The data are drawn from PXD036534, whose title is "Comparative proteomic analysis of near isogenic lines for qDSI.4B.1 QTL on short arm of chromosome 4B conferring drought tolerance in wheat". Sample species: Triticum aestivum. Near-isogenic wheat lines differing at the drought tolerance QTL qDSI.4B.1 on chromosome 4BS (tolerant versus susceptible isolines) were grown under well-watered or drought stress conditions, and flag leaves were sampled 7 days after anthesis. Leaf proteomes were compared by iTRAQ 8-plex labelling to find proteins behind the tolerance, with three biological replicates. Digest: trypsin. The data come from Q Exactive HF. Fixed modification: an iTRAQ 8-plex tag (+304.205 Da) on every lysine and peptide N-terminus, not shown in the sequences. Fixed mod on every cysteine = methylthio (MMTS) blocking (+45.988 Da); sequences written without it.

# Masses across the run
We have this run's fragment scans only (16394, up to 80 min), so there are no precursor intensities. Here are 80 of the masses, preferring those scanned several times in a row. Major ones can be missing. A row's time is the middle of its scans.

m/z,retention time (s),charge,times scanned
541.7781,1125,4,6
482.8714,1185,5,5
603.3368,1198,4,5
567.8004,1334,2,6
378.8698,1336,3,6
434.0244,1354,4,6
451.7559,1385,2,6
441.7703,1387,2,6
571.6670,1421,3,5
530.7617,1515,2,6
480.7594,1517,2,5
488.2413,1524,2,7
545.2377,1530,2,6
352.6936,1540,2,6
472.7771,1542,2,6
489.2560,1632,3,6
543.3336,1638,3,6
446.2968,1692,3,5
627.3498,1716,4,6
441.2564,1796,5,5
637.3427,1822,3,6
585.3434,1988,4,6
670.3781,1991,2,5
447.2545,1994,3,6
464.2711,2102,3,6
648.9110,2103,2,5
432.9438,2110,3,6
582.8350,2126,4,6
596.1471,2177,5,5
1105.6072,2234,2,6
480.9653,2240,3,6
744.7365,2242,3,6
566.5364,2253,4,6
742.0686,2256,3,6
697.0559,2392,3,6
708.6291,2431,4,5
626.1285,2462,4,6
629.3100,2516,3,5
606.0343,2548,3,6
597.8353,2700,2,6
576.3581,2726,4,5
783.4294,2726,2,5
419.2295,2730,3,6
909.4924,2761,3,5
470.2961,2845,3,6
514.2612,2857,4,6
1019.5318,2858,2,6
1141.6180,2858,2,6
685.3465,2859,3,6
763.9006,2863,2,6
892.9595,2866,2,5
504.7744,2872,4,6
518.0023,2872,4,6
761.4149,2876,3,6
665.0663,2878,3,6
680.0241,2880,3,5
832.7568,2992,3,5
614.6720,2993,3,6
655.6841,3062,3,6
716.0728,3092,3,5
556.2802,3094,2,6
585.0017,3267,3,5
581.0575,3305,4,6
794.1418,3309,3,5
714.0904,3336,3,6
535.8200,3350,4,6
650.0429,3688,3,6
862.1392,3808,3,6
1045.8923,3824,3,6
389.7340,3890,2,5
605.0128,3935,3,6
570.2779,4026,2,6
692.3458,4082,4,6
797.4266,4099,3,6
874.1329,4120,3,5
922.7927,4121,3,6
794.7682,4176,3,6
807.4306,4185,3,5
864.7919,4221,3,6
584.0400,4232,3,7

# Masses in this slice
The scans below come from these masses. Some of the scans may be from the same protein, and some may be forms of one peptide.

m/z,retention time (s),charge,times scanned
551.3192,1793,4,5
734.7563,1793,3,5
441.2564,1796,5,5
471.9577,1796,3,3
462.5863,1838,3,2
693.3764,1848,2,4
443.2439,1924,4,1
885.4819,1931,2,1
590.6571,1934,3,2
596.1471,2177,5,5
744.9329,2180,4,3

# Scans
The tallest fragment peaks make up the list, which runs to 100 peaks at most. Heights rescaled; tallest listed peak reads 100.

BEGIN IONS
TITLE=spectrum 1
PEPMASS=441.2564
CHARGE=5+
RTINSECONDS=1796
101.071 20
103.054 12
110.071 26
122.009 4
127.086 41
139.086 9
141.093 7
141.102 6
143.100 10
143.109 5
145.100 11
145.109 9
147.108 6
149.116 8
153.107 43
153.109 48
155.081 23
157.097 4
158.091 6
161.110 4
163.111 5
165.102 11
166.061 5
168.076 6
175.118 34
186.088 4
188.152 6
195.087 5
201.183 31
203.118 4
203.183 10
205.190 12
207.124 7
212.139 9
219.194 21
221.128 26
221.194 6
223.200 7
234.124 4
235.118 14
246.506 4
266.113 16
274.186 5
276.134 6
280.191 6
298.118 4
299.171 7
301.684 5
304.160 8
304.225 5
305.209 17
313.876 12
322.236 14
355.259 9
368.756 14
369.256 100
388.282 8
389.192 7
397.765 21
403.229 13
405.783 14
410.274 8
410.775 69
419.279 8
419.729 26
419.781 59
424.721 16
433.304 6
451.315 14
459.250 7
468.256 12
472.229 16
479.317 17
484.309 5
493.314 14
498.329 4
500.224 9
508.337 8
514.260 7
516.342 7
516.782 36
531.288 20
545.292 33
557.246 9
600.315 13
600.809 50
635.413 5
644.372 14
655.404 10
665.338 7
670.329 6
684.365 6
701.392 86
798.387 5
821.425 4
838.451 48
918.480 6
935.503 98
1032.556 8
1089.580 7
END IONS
Interpretation: KTFQGPPHGIQVER
Assignment confidence: firm, 99%
Ion assignments: 175.118: y1, 304.160: y2, 403.229: y3, 531.288: y4, 644.372: y5, 701.392: y6, 838.451: y7, 419.729: y7++, 935.503: y8, 468.256: y8++, 1032.556: y9, 516.782: y9++, 1089.580: y10, 545.292: y10++, 369.256: b1++, 419.781: b2++, 493.314: b3++, 158.091: y1-NH3, 514.260: y4-NH3, 684.365: y6-NH3, 821.425: y7-NH3, 918.480: y8-NH3, 459.250: y8-H2O++, 600.315: y11-H2O++, 600.809: y11-NH3++, 410.775: b2-H2O++, 484.309: b3-H2O++, 127.086: GP-CO internal, 155.081: GP internal, 186.088: QG internal, 195.087: HG internal, 207.124: PH-CO internal, 235.118: PH internal, 276.134: FQ internal, 299.171: GIQ internal, 389.192: GPPH internal, 101.071: Imm-Q, 110.071: Imm-H, 305.209: cleaved tag

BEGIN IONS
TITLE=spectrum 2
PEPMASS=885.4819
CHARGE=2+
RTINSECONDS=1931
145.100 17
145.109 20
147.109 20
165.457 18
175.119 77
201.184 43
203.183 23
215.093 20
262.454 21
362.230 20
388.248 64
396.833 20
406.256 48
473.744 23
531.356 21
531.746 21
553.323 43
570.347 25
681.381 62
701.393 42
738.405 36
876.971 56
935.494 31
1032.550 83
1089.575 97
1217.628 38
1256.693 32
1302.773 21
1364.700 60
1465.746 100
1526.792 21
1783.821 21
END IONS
Relative to scan 1, this peptide measures about 432.30 Da lighter. The peaks in common include scan 1's y1, y6, y8, y9 and y10.
Interpretation: TFQGPPHGIQVER
Assignment confidence: firm, 99%
Ion assignments: 175.119: y1, 701.393: y6, 935.494: y8, 1032.550: y9, 1089.575: y10, 1217.628: y11, 1364.700: y12, 406.256: b1, 553.323: b2, 681.381: b3, 738.405: b4, 876.971: parent-NH3++

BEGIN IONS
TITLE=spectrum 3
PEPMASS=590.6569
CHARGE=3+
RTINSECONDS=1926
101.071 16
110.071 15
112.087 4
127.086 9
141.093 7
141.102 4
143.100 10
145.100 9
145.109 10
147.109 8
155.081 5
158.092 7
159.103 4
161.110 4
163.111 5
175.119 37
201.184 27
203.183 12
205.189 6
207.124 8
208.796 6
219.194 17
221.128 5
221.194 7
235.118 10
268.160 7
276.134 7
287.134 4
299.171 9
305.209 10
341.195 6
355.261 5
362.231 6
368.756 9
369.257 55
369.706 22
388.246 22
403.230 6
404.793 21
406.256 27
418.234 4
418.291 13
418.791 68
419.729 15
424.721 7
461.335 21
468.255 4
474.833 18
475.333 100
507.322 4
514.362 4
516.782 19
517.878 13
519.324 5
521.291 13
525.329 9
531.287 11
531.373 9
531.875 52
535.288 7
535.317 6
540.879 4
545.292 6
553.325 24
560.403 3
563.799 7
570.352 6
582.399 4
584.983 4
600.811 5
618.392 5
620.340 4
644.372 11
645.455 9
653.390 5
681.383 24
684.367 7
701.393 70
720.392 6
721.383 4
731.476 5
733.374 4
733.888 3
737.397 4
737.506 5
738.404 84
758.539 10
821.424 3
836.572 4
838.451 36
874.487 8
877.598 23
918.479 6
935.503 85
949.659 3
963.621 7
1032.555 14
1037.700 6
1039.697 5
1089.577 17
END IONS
The same neutral mass as scan 2, in a different charge state and at about the same time. The peaks in common include scan 2's b2, b3, b4, y1, y6, y8, y9 and y10.
Interpretation: TFQGPPHGIQVER
Assignment confidence: firm, 99%
Ion assignments: 175.119: y1, 403.230: y3, 531.287: y4, 644.372: y5, 701.393: y6, 838.451: y7, 419.729: y7++, 935.503: y8, 468.255: y8++, 1032.555: y9, 516.782: y9++, 1089.577: y10, 545.292: y10++, 406.256: b1, 553.325: b2, 681.383: b3, 738.404: b4, 535.288: b7++, 563.799: b8++, 620.340: b9++, 684.367: b10++, 158.092: y1-NH3, 287.134: y2-NH3, 821.424: y7-NH3, 918.479: y8-NH3, 600.811: y11-NH3++, 535.317: b2-H2O, 720.392: b4-H2O, 721.383: b4-NH3, 525.329: a2, 653.390: a3, 584.983: parent-NH3+++, 127.086: GP-CO internal, 155.081: GP internal, 207.124: PH-CO internal, 235.118: PH internal, 276.134: FQ internal, 299.171: GIQ internal, 101.071: Imm-Q, 110.071: Imm-H, 112.087: Imm-R-NH3

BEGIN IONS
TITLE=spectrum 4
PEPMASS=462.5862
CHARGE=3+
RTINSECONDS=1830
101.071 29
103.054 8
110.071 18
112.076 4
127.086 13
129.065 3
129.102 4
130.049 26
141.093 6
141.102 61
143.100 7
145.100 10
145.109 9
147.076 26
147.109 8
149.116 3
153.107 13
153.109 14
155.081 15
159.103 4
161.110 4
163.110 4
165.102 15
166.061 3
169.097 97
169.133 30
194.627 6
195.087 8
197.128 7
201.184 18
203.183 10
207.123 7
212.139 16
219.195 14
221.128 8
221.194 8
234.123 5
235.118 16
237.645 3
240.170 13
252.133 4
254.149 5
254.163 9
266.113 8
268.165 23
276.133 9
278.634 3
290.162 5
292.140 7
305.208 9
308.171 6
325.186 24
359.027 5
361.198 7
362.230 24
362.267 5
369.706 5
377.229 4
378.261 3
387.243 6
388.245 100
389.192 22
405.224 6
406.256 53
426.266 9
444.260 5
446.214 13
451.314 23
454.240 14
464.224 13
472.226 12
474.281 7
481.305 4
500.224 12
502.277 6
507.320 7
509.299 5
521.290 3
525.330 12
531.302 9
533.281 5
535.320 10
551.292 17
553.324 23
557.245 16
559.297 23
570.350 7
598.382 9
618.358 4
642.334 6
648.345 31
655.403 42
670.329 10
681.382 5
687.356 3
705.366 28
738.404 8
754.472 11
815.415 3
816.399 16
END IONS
Against scan 3, this peptide measures about 384.21 Da lighter. Shared peaks include that scan's b1, b2, b3 and b4. Shifted by that mass: scan 3's y4 to 147.076 (y1 here), y7 to 454.240 (y4 here), y8 to 551.292 (y5 here), y9 to 648.345 (y6 here), y10 to 705.366 (y7 here).
Interpretation: TFQGPPHGIQ
Assignment confidence: firm, 99%
Ion assignments: 147.076: y1, 454.240: y4, 551.292: y5, 648.345: y6, 705.366: y7, 406.256: b1, 553.324: b2, 681.382: b3, 738.404: b4, 129.065: y1-H2O, 130.049: y1-NH3, 816.399: y8-NH3, 535.320: b2-H2O, 378.261: a1, 525.330: a2, 252.133: GPP internal, 292.140: PHG internal, 308.171: HGI internal, 389.192: GPPH internal, 405.224: PHGI internal, 502.277: PPHGI internal, 101.071: Imm-Q, 110.071: Imm-H

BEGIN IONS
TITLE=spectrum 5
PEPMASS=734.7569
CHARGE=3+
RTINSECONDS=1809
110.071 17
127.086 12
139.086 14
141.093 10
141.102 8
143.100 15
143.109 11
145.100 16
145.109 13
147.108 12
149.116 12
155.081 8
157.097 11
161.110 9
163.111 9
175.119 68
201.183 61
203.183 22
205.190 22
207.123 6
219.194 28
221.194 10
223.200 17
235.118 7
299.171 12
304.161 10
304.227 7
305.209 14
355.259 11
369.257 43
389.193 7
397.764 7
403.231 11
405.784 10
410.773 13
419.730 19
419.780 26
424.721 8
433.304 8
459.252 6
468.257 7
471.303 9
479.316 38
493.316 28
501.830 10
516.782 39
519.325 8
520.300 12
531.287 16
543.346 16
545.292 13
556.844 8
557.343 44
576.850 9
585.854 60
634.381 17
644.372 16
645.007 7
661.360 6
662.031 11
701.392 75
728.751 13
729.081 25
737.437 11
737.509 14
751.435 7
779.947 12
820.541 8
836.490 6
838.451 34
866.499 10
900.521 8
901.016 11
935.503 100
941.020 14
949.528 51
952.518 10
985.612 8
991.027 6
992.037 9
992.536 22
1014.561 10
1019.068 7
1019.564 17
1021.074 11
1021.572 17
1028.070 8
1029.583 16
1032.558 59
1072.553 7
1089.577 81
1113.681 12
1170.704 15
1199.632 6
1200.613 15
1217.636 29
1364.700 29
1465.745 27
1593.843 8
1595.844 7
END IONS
Same neutral mass as scan 1, in a different charge state and at about the same time. Shared peaks include that scan's y7, y7++, y8, y8++, y9, y9++, y10 and y10++.
Interpretation: KTFQGPPHGIQVER
Assignment confidence: firm, 99%
Ion assignments: 175.119: y1, 304.161: y2, 403.231: y3, 531.287: y4, 644.372: y5, 701.392: y6, 838.451: y7, 419.730: y7++, 935.503: y8, 468.257: y8++, 1032.558: y9, 516.782: y9++, 1089.577: y10, 545.292: y10++, 1217.636: y11, 1364.700: y12, 1465.745: y13, 737.509: b1, 369.257: b1++, 419.780: b2++, 985.612: b3, 493.316: b3++, 1113.681: b4, 557.343: b4++, 1170.704: b5, 585.854: b5++, 634.381: b6++, 751.435: b8++, 779.947: b9++, 836.490: b10++, 900.521: b11++, 1014.561: b13++, 459.252: y8-H2O++, 1072.553: y10-NH3, 1199.632: y11-H2O, 1200.613: y11-NH3, 820.541: b2-H2O, 410.773: b2-H2O++, 576.850: b5-H2O++, 728.751: parent-H2O+++, 729.081: parent-NH3+++, 127.086: GP-CO internal, 155.081: GP internal, 207.123: PH-CO internal, 235.118: PH internal, 299.171: GIQ internal, 389.193: GPPH internal, 110.071: Imm-H, 305.209: cleaved tag, 901.016: b11++ M+1

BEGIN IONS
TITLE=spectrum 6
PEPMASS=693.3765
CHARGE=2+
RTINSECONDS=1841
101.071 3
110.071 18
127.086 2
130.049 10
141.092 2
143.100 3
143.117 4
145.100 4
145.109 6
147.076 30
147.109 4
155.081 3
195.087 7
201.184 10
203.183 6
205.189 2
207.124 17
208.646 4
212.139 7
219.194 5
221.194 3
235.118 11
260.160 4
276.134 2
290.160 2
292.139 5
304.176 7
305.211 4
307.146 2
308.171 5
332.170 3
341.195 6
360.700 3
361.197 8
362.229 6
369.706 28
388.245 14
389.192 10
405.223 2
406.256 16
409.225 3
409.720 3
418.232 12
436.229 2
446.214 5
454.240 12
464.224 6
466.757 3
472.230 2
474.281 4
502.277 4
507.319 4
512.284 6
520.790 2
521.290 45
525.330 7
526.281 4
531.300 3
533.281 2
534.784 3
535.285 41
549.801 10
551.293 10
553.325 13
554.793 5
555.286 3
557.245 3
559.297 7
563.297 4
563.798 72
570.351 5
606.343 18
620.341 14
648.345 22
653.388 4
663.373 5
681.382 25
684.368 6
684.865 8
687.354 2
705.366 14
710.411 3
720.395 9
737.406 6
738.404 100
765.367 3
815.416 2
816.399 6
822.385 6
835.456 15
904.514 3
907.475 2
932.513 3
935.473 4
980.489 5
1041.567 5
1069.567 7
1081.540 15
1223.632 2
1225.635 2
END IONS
The same neutral mass as scan 4, at another charge and at about the same time. Shared peaks include scan 4's b2, b3, b4, y1, y4, y5, y6 and y7.
Interpretation: TFQGPPHGIQ
Assignment confidence: firm, 99%
Ion assignments: 147.076: y1, 260.160: y2, 454.240: y4, 551.293: y5, 648.345: y6, 705.366: y7, 980.489: y9, 406.256: b1, 553.325: b2, 681.382: b3, 738.404: b4, 835.456: b5, 932.513: b6, 1069.567: b7, 535.285: b7++, 563.798: b8++, 620.341: b9++, 130.049: y1-NH3, 436.229: y4-H2O, 816.399: y8-NH3, 663.373: b3-H2O, 720.395: b4-H2O, 526.281: b7-H2O++, 554.793: b8-H2O++, 555.286: b8-NH3++, 525.330: a2, 653.388: a3, 710.411: a4, 904.514: a6, 1041.567: a7, 684.368: parent-H2O++, 684.865: parent-NH3++, 127.086: GP-CO internal, 155.081: GP internal, 195.087: HG internal, 207.124: PH-CO internal, 235.118: PH internal, 276.134: FQ internal, 292.139: PHG internal, 308.171: HGI internal, 332.170: PPH internal, 389.192: GPPH internal, 405.223: PHGI internal, 502.277: PPHGI internal, 101.071: Imm-Q, 110.071: Imm-H, 305.211: cleaved tag

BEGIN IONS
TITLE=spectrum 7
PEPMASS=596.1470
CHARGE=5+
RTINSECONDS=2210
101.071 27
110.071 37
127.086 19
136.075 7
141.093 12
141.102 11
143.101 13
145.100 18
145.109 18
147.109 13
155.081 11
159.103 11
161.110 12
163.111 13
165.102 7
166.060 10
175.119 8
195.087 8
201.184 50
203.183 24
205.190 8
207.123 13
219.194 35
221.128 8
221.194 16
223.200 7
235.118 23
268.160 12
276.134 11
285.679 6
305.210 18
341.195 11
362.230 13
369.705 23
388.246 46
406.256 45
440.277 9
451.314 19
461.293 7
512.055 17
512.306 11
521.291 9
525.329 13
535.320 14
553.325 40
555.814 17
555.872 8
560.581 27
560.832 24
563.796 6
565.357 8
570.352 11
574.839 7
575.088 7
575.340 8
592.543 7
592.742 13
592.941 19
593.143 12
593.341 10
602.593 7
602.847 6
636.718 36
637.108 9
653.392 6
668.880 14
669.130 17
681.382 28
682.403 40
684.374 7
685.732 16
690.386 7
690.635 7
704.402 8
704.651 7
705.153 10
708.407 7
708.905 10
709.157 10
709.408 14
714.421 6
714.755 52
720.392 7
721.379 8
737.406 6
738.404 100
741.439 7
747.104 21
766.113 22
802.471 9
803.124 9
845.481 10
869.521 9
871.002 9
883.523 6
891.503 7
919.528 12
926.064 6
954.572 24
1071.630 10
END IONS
Relative to scan 2, this peptide measures about 1206.75 Da heavier. Recurring here: that scan's b1, b2, b3 and b4.
Interpretation: TFQGPPHGIQVERDKLNK
Assignment confidence: firm, 99%
Ion assignments: 451.314: y1, 565.357: y2, 555.872: y4++, 461.293: y6+++, 869.521: y9++, 926.064: y10++, 954.572: y11++, 636.718: y11+++, 682.403: y12+++, 1071.630: y13++, 714.755: y13+++, 747.104: y14+++, 766.113: y15+++, 406.256: b1, 553.325: b2, 681.382: b3, 738.404: b4, 563.796: b8++, 684.374: b10++, 535.320: b2-H2O, 720.392: b4-H2O, 721.379: b4-NH3, 525.329: a2, 653.392: a3, 592.543: parent-H2O^5, 592.742: parent-NH3^5, 101.071: Imm-Q, 110.071: Imm-H, 305.210: cleaved tag, 592.941: parent-NH3^5 M+1, 593.143: parent-NH3^5 M+2, 593.341: parent-NH3^5 M+3

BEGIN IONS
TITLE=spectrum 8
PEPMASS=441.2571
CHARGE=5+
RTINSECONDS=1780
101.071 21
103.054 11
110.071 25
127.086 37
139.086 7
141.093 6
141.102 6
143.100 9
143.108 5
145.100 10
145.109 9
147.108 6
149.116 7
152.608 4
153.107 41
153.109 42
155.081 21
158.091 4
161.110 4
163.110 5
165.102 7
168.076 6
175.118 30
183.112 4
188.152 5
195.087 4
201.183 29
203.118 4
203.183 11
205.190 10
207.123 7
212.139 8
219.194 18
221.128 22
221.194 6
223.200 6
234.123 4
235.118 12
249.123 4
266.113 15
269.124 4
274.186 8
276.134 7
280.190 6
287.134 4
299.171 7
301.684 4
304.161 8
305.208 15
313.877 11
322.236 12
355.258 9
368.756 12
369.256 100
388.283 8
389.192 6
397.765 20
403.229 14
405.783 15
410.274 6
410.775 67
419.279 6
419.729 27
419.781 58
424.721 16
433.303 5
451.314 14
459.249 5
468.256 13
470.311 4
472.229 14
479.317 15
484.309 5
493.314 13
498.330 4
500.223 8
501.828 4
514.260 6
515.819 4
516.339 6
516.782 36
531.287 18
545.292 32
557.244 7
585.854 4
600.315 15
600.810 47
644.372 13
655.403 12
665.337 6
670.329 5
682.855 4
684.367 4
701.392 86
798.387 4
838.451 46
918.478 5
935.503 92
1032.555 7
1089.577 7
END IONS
Same neutral mass as scan 5, at another charge and at about the same time. Recurring here: that scan's y7, y7++, y8, y8++, y9, y9++, y10 and y10++.
Interpretation: KTFQGPPHGIQVER
Assignment confidence: firm, 99%
Ion assignments: 175.118: y1, 304.161: y2, 403.229: y3, 531.287: y4, 644.372: y5, 701.392: y6, 838.451: y7, 419.729: y7++, 935.503: y8, 468.256: y8++, 1032.555: y9, 516.782: y9++, 1089.577: y10, 545.292: y10++, 682.855: y12++, 369.256: b1++, 419.781: b2++, 493.314: b3++, 585.854: b5++, 158.091: y1-NH3, 287.134: y2-NH3, 514.260: y4-NH3, 684.367: y6-NH3, 918.478: y8-NH3, 459.249: y8-H2O++, 600.315: y11-H2O++, 600.810: y11-NH3++, 410.775: b2-H2O++, 484.309: b3-H2O++, 127.086: GP-CO internal, 155.081: GP internal, 195.087: HG internal, 207.123: PH-CO internal, 221.128: TF-CO internal, 235.118: PH internal, 249.123: TF internal, 276.134: FQ internal, 299.171: GIQ internal, 389.192: GPPH internal, 101.071: Imm-Q, 110.071: Imm-H

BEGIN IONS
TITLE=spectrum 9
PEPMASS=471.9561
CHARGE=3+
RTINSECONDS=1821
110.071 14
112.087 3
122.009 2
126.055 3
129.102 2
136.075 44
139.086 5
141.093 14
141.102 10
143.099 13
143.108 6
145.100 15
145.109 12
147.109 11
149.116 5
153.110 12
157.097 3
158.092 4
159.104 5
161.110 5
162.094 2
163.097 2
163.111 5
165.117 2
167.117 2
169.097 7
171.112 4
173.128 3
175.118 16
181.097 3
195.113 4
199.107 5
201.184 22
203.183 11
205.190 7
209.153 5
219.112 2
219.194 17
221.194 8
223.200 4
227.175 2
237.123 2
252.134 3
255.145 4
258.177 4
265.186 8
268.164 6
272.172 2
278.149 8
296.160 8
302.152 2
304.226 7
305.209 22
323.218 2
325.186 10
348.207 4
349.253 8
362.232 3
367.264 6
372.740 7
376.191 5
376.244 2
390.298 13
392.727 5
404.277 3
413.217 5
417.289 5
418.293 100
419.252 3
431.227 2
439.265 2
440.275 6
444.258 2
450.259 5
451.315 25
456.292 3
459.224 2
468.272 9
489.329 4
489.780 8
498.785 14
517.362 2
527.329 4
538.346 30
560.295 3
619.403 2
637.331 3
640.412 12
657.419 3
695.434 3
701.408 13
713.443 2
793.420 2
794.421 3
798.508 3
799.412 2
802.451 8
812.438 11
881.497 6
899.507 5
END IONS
Interpretation: IPPTYSK
Assignment confidence: firm, 99%
Ion assignments: 451.315: y1, 538.346: y2, 701.408: y3, 802.451: y4, 899.507: y5, 450.259: y5++, 498.785: y6++, 418.293: b1, 713.443: b4, 392.727: y4-H2O++, 881.497: y5-H2O, 489.780: y6-H2O++, 695.434: b4-H2O, 390.298: a1, 278.149: PPT-H2O internal, 296.160: PPT internal, 459.224: PPTY internal, 136.075: Imm-Y, 305.209: cleaved tag

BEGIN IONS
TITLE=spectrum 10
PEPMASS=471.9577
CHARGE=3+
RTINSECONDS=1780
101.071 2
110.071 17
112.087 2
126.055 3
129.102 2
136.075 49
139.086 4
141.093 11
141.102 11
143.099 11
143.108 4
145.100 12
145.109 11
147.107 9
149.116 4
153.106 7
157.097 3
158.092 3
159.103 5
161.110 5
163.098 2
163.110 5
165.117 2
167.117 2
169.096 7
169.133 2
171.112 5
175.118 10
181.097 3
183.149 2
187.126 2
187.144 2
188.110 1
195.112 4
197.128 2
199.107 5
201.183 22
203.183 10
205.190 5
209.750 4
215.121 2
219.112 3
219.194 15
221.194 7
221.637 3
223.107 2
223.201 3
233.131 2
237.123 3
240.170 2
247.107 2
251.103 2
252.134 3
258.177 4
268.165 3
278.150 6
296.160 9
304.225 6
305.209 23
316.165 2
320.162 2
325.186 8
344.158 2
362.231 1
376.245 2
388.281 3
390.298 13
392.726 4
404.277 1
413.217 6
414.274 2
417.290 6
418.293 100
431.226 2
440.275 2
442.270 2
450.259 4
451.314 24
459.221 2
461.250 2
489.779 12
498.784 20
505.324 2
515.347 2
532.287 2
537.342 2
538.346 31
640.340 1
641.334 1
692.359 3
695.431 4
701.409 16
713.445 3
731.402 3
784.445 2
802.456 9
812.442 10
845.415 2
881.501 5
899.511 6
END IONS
Same precursor as scan 9. Shared peaks include that scan's b4, y1, y2, y3, y4, y5, y5++ and y6++.
Interpretation: IPPTYSK
Assignment confidence: firm, 99%
Ion assignments: 451.314: y1, 538.346: y2, 701.409: y3, 802.456: y4, 899.511: y5, 450.259: y5++, 498.784: y6++, 418.293: b1, 515.347: b2, 713.445: b4, 784.445: y4-H2O, 392.726: y4-H2O++, 881.501: y5-H2O, 489.779: y6-H2O++, 695.431: b4-H2O, 390.298: a1, 167.117: PP-CO internal, 171.112: PT-CO internal, 181.097: PT-H2O internal, 195.112: PP internal, 199.107: PT internal, 223.107: YS-CO internal, 251.103: YS internal, 278.150: PPT-H2O internal, 296.160: PPT internal, 459.221: PPTY internal, 136.075: Imm-Y, 305.209: cleaved tag

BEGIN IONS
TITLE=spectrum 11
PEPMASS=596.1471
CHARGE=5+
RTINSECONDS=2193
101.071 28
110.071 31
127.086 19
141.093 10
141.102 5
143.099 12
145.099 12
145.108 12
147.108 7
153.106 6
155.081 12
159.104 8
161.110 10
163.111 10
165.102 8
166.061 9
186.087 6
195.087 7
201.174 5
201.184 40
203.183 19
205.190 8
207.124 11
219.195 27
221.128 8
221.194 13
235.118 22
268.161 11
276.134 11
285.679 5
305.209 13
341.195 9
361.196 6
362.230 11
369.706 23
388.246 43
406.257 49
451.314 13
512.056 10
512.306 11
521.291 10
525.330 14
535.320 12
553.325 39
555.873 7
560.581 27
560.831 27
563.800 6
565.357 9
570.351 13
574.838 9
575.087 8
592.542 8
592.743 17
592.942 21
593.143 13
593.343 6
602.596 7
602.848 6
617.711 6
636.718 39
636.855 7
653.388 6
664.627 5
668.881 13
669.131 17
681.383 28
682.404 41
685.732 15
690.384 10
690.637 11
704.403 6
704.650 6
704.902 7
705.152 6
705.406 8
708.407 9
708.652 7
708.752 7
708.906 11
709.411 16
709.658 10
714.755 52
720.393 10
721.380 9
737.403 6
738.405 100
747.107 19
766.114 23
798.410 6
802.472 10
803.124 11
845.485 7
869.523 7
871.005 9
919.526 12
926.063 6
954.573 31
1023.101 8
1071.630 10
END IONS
Same precursor as scan 7 and at about the same time. Shared peaks include that scan's y10++, y11++, y11+++, y12+++, y13++, y13+++, y14+++ and y15+++.
Interpretation: TFQGPPHGIQVERDKLNK
Assignment confidence: firm, 99%
Ion assignments: 451.314: y1, 565.357: y2, 555.873: y4++, 869.523: y9++, 926.063: y10++, 617.711: y10+++, 954.573: y11++, 636.718: y11+++, 1023.101: y12++, 682.404: y12+++, 1071.630: y13++, 714.755: y13+++, 747.107: y14+++, 766.114: y15+++, 406.257: b1, 553.325: b2, 681.383: b3, 738.405: b4, 563.800: b8++, 535.320: b2-H2O, 720.393: b4-H2O, 721.380: b4-NH3, 525.330: a2, 653.388: a3, 592.542: parent-H2O^5, 592.743: parent-NH3^5, 127.086: GP-CO internal, 155.081: GP internal, 186.087: QG internal, 195.087: HG internal, 207.124: PH-CO internal, 235.118: PH internal, 276.134: FQ internal, 101.071: Imm-Q, 110.071: Imm-H, 305.209: cleaved tag, 592.942: parent-NH3^5 M+1, 593.143: parent-NH3^5 M+2, 593.343: parent-NH3^5 M+3

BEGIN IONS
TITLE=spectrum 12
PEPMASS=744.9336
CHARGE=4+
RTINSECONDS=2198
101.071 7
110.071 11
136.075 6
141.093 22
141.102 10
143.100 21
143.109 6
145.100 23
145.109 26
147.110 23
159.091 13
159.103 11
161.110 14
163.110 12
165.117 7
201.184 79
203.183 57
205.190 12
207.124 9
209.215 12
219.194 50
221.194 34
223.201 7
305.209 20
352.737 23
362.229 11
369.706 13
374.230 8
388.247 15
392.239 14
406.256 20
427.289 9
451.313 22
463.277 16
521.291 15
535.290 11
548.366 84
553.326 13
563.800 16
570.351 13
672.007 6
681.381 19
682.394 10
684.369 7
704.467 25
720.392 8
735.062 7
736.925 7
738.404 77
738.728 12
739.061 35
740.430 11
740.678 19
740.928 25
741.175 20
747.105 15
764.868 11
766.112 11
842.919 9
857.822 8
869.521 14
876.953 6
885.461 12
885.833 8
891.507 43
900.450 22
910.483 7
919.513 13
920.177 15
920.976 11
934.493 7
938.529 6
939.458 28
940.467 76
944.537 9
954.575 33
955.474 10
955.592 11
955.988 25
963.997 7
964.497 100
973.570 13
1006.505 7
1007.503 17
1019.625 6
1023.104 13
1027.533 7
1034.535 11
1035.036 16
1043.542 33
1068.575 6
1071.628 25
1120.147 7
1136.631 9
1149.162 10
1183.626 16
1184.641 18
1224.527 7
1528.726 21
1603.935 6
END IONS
The same neutral mass as scan 11, at another charge and at about the same time. The peaks in common include scan 11's b8++, y1, y9++, y11++, y12++, y13++, y14+++ and y15+++.
Interpretation: TFQGPPHGIQVERDKLNK
Assignment confidence: firm, 99%
Ion assignments: 451.313: y1, 869.521: y9++, 954.575: y11++, 1023.104: y12++, 1071.628: y13++, 1120.147: y14++, 747.105: y14+++, 766.112: y15+++, 857.822: y17+++, 406.256: b1, 553.326: b2, 681.381: b3, 738.404: b4, 535.290: b7++, 563.800: b8++, 684.369: b10++, 720.392: b4-H2O, 740.430: parent-H2O++++, 740.678: parent-NH3++++, 101.071: Imm-Q, 110.071: Imm-H, 305.209: cleaved tag, 740.928: parent-NH3++++ M+1, 741.175: parent-NH3++++ M+2

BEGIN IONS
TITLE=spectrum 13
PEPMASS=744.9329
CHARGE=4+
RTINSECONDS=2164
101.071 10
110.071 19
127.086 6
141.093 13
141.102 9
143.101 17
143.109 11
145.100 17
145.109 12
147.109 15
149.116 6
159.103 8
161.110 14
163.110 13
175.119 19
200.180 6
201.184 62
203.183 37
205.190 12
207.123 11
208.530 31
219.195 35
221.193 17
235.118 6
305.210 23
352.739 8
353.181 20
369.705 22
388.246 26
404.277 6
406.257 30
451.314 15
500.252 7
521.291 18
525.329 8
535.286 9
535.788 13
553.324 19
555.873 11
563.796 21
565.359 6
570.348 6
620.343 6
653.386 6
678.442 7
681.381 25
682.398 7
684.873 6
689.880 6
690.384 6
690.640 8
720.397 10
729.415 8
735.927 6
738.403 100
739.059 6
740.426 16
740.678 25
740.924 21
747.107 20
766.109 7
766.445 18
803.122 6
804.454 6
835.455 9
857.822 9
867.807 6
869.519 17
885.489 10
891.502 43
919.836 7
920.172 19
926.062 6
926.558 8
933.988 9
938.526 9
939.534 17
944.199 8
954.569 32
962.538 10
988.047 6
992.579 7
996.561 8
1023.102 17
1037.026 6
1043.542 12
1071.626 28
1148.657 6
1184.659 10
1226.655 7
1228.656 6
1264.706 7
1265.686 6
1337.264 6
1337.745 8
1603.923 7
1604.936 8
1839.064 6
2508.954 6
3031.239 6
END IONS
The same precursor as scan 12. Shared peaks include that scan's y1, y9++, y11++, y12++, y13++, y14+++, y15+++ and y17+++.
Interpretation: TFQGPPHGIQVERDKLNK
Assignment confidence: firm, 99%
Ion assignments: 451.314: y1, 565.359: y2, 678.442: y3, 555.873: y4++, 869.519: y9++, 926.062: y10++, 954.569: y11++, 1023.102: y12++, 682.398: y12+++, 1071.626: y13++, 747.107: y14+++, 1148.657: y15++, 766.109: y15+++, 857.822: y17+++, 406.257: b1, 553.324: b2, 681.381: b3, 738.403: b4, 835.455: b5, 535.286: b7++, 563.796: b8++, 620.343: b9++, 933.988: b14++, 720.397: b4-H2O, 525.329: a2, 653.386: a3, 740.426: parent-H2O++++, 740.678: parent-NH3++++, 101.071: Imm-Q, 110.071: Imm-H, 305.210: cleaved tag, 740.924: parent-NH3++++ M+1, 926.558: y10++ M+1

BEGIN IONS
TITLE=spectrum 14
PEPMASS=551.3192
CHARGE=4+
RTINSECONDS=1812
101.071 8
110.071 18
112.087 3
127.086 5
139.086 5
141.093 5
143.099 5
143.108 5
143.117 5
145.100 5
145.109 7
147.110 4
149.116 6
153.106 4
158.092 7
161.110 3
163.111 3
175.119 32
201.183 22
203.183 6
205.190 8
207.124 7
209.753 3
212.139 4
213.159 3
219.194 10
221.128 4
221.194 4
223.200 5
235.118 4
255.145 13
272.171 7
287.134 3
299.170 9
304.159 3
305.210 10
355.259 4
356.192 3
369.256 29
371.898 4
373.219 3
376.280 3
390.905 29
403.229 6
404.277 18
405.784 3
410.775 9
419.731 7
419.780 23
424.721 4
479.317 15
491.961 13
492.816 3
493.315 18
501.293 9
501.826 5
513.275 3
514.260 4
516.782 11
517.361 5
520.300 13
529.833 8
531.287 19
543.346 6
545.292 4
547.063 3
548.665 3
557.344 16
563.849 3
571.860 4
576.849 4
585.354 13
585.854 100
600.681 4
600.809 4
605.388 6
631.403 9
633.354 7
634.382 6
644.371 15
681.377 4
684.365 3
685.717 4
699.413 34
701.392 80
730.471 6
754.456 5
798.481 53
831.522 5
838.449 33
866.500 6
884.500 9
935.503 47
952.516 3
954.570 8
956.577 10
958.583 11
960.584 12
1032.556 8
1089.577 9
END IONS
The same neutral mass as scan 5, in a different charge state and at about the same time. Shared peaks include scan 5's y6, y7, y7++, y8, y9, y9++, y10 and y10++.
Interpretation: KTFQGPPHGIQVER
Assignment confidence: firm, 99%
Ion assignments: 175.119: y1, 304.159: y2, 403.229: y3, 531.287: y4, 644.371: y5, 701.392: y6, 838.449: y7, 419.731: y7++, 935.503: y8, 1032.556: y9, 516.782: y9++, 1089.577: y10, 545.292: y10++, 369.256: b1++, 419.780: b2++, 493.315: b3++, 557.344: b4++, 585.854: b5++, 634.382: b6++, 501.293: b8+++, 520.300: b9+++, 600.681: b11+++, 158.092: y1-NH3, 287.134: y2-NH3, 513.275: y4-H2O, 514.260: y4-NH3, 684.365: y6-NH3, 600.809: y11-NH3++, 410.775: b2-H2O++, 576.849: b5-H2O++, 547.063: parent-NH3++++, 207.124: PH-CO internal, 235.118: PH internal, 299.170: GIQ internal, 101.071: Imm-Q, 110.071: Imm-H, 112.087: Imm-R-NH3, 305.210: cleaved tag

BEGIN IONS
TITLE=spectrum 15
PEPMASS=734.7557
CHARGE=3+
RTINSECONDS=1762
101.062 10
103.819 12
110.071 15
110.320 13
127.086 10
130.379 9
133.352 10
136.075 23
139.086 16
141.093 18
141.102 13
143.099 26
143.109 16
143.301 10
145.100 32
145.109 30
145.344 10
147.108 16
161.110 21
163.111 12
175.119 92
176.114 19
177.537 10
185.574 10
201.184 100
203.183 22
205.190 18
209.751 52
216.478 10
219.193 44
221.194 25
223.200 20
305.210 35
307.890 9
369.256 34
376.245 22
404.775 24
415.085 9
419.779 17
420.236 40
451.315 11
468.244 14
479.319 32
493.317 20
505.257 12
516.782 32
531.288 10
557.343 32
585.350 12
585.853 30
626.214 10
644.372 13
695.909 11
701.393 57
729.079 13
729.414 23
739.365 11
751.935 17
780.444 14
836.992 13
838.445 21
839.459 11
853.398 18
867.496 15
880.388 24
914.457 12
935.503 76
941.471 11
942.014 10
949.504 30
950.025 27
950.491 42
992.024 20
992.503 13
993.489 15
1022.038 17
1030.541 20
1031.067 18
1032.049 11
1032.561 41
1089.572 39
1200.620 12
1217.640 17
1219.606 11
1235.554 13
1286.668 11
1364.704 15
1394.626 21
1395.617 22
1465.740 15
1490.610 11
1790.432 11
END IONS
The same neutral mass as scan 1, at another charge. The peaks in common include that scan's y4, y5, y6, y7, y8, y9, y9++ and y10.
Interpretation: KTFQGPPHGIQVER
Assignment confidence: firm, 99%
Ion assignments: 175.119: y1, 531.288: y4, 644.372: y5, 701.393: y6, 838.445: y7, 935.503: y8, 1032.561: y9, 516.782: y9++, 1089.572: y10, 1217.640: y11, 1364.704: y12, 1465.740: y13, 369.256: b1++, 419.779: b2++, 493.317: b3++, 557.343: b4++, 585.853: b5++, 1200.620: y11-NH3, 729.079: parent-NH3+++, 110.071: Imm-H, 305.210: cleaved tag, 729.414: parent-NH3+++ M+1

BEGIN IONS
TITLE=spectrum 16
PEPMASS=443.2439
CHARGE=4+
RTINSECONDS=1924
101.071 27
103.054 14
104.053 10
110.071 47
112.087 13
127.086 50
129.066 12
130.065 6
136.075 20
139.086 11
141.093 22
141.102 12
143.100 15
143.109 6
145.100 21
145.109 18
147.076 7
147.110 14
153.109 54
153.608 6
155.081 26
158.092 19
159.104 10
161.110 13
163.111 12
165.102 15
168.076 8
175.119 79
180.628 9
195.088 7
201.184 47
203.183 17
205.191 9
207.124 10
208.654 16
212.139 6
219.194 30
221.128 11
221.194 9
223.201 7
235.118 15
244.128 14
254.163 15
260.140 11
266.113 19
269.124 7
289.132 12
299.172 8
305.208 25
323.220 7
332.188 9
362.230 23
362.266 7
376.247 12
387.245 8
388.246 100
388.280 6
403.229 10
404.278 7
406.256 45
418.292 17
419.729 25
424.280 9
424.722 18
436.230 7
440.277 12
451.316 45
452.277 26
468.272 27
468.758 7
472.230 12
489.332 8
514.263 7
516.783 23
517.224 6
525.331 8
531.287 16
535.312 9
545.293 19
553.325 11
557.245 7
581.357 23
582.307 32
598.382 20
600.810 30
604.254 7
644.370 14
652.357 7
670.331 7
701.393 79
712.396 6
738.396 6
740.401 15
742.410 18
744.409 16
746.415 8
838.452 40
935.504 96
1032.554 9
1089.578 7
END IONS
The same neutral mass as scan 3, at another charge and at about the same time. Shared peaks include that scan's y6, y7, y7++, y8, y9, y9++, y10 and y10++.
Interpretation: TFQGPPHGIQVER
Assignment confidence: firm, 99%
Ion assignments: 175.119: y1, 403.229: y3, 531.287: y4, 644.370: y5, 701.393: y6, 838.452: y7, 419.729: y7++, 935.504: y8, 1032.554: y9, 516.783: y9++, 1089.578: y10, 545.293: y10++, 406.256: b1, 553.325: b2, 158.092: y1-NH3, 514.263: y4-NH3, 600.810: y11-NH3++, 535.312: b2-H2O, 525.331: a2, 299.172: GIQ internal, 436.230: HGIQ internal, 101.071: Imm-Q, 110.071: Imm-H, 112.087: Imm-R-NH3

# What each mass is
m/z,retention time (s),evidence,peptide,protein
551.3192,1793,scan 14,KTFQGPPHGIQVER,rbcL
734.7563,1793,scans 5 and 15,KTFQGPPHGIQVER,rbcL
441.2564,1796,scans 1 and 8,KTFQGPPHGIQVER,rbcL
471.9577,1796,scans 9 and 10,IPPTYSK,rbcL
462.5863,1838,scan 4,TFQGPPHGIQ,rbcL
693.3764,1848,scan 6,TFQGPPHGIQ,rbcL
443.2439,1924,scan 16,TFQGPPHGIQVER,rbcL
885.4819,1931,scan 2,TFQGPPHGIQVER,rbcL
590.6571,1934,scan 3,TFQGPPHGIQVER,rbcL
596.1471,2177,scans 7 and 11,TFQGPPHGIQVERDKLNK,rbcL
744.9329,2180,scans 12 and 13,TFQGPPHGIQVERDKLNK,rbcL

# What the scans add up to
- Scans 1, 2, 3, 4, 5, 6, 7, 8, 9, 10, 11, 12, 13, 14, 15 and 16: 5 peptides of Ribulose bisphosphate carboxylase large chain (rbcL, P11383). These scans cover residues 140-164 of its 477 residues.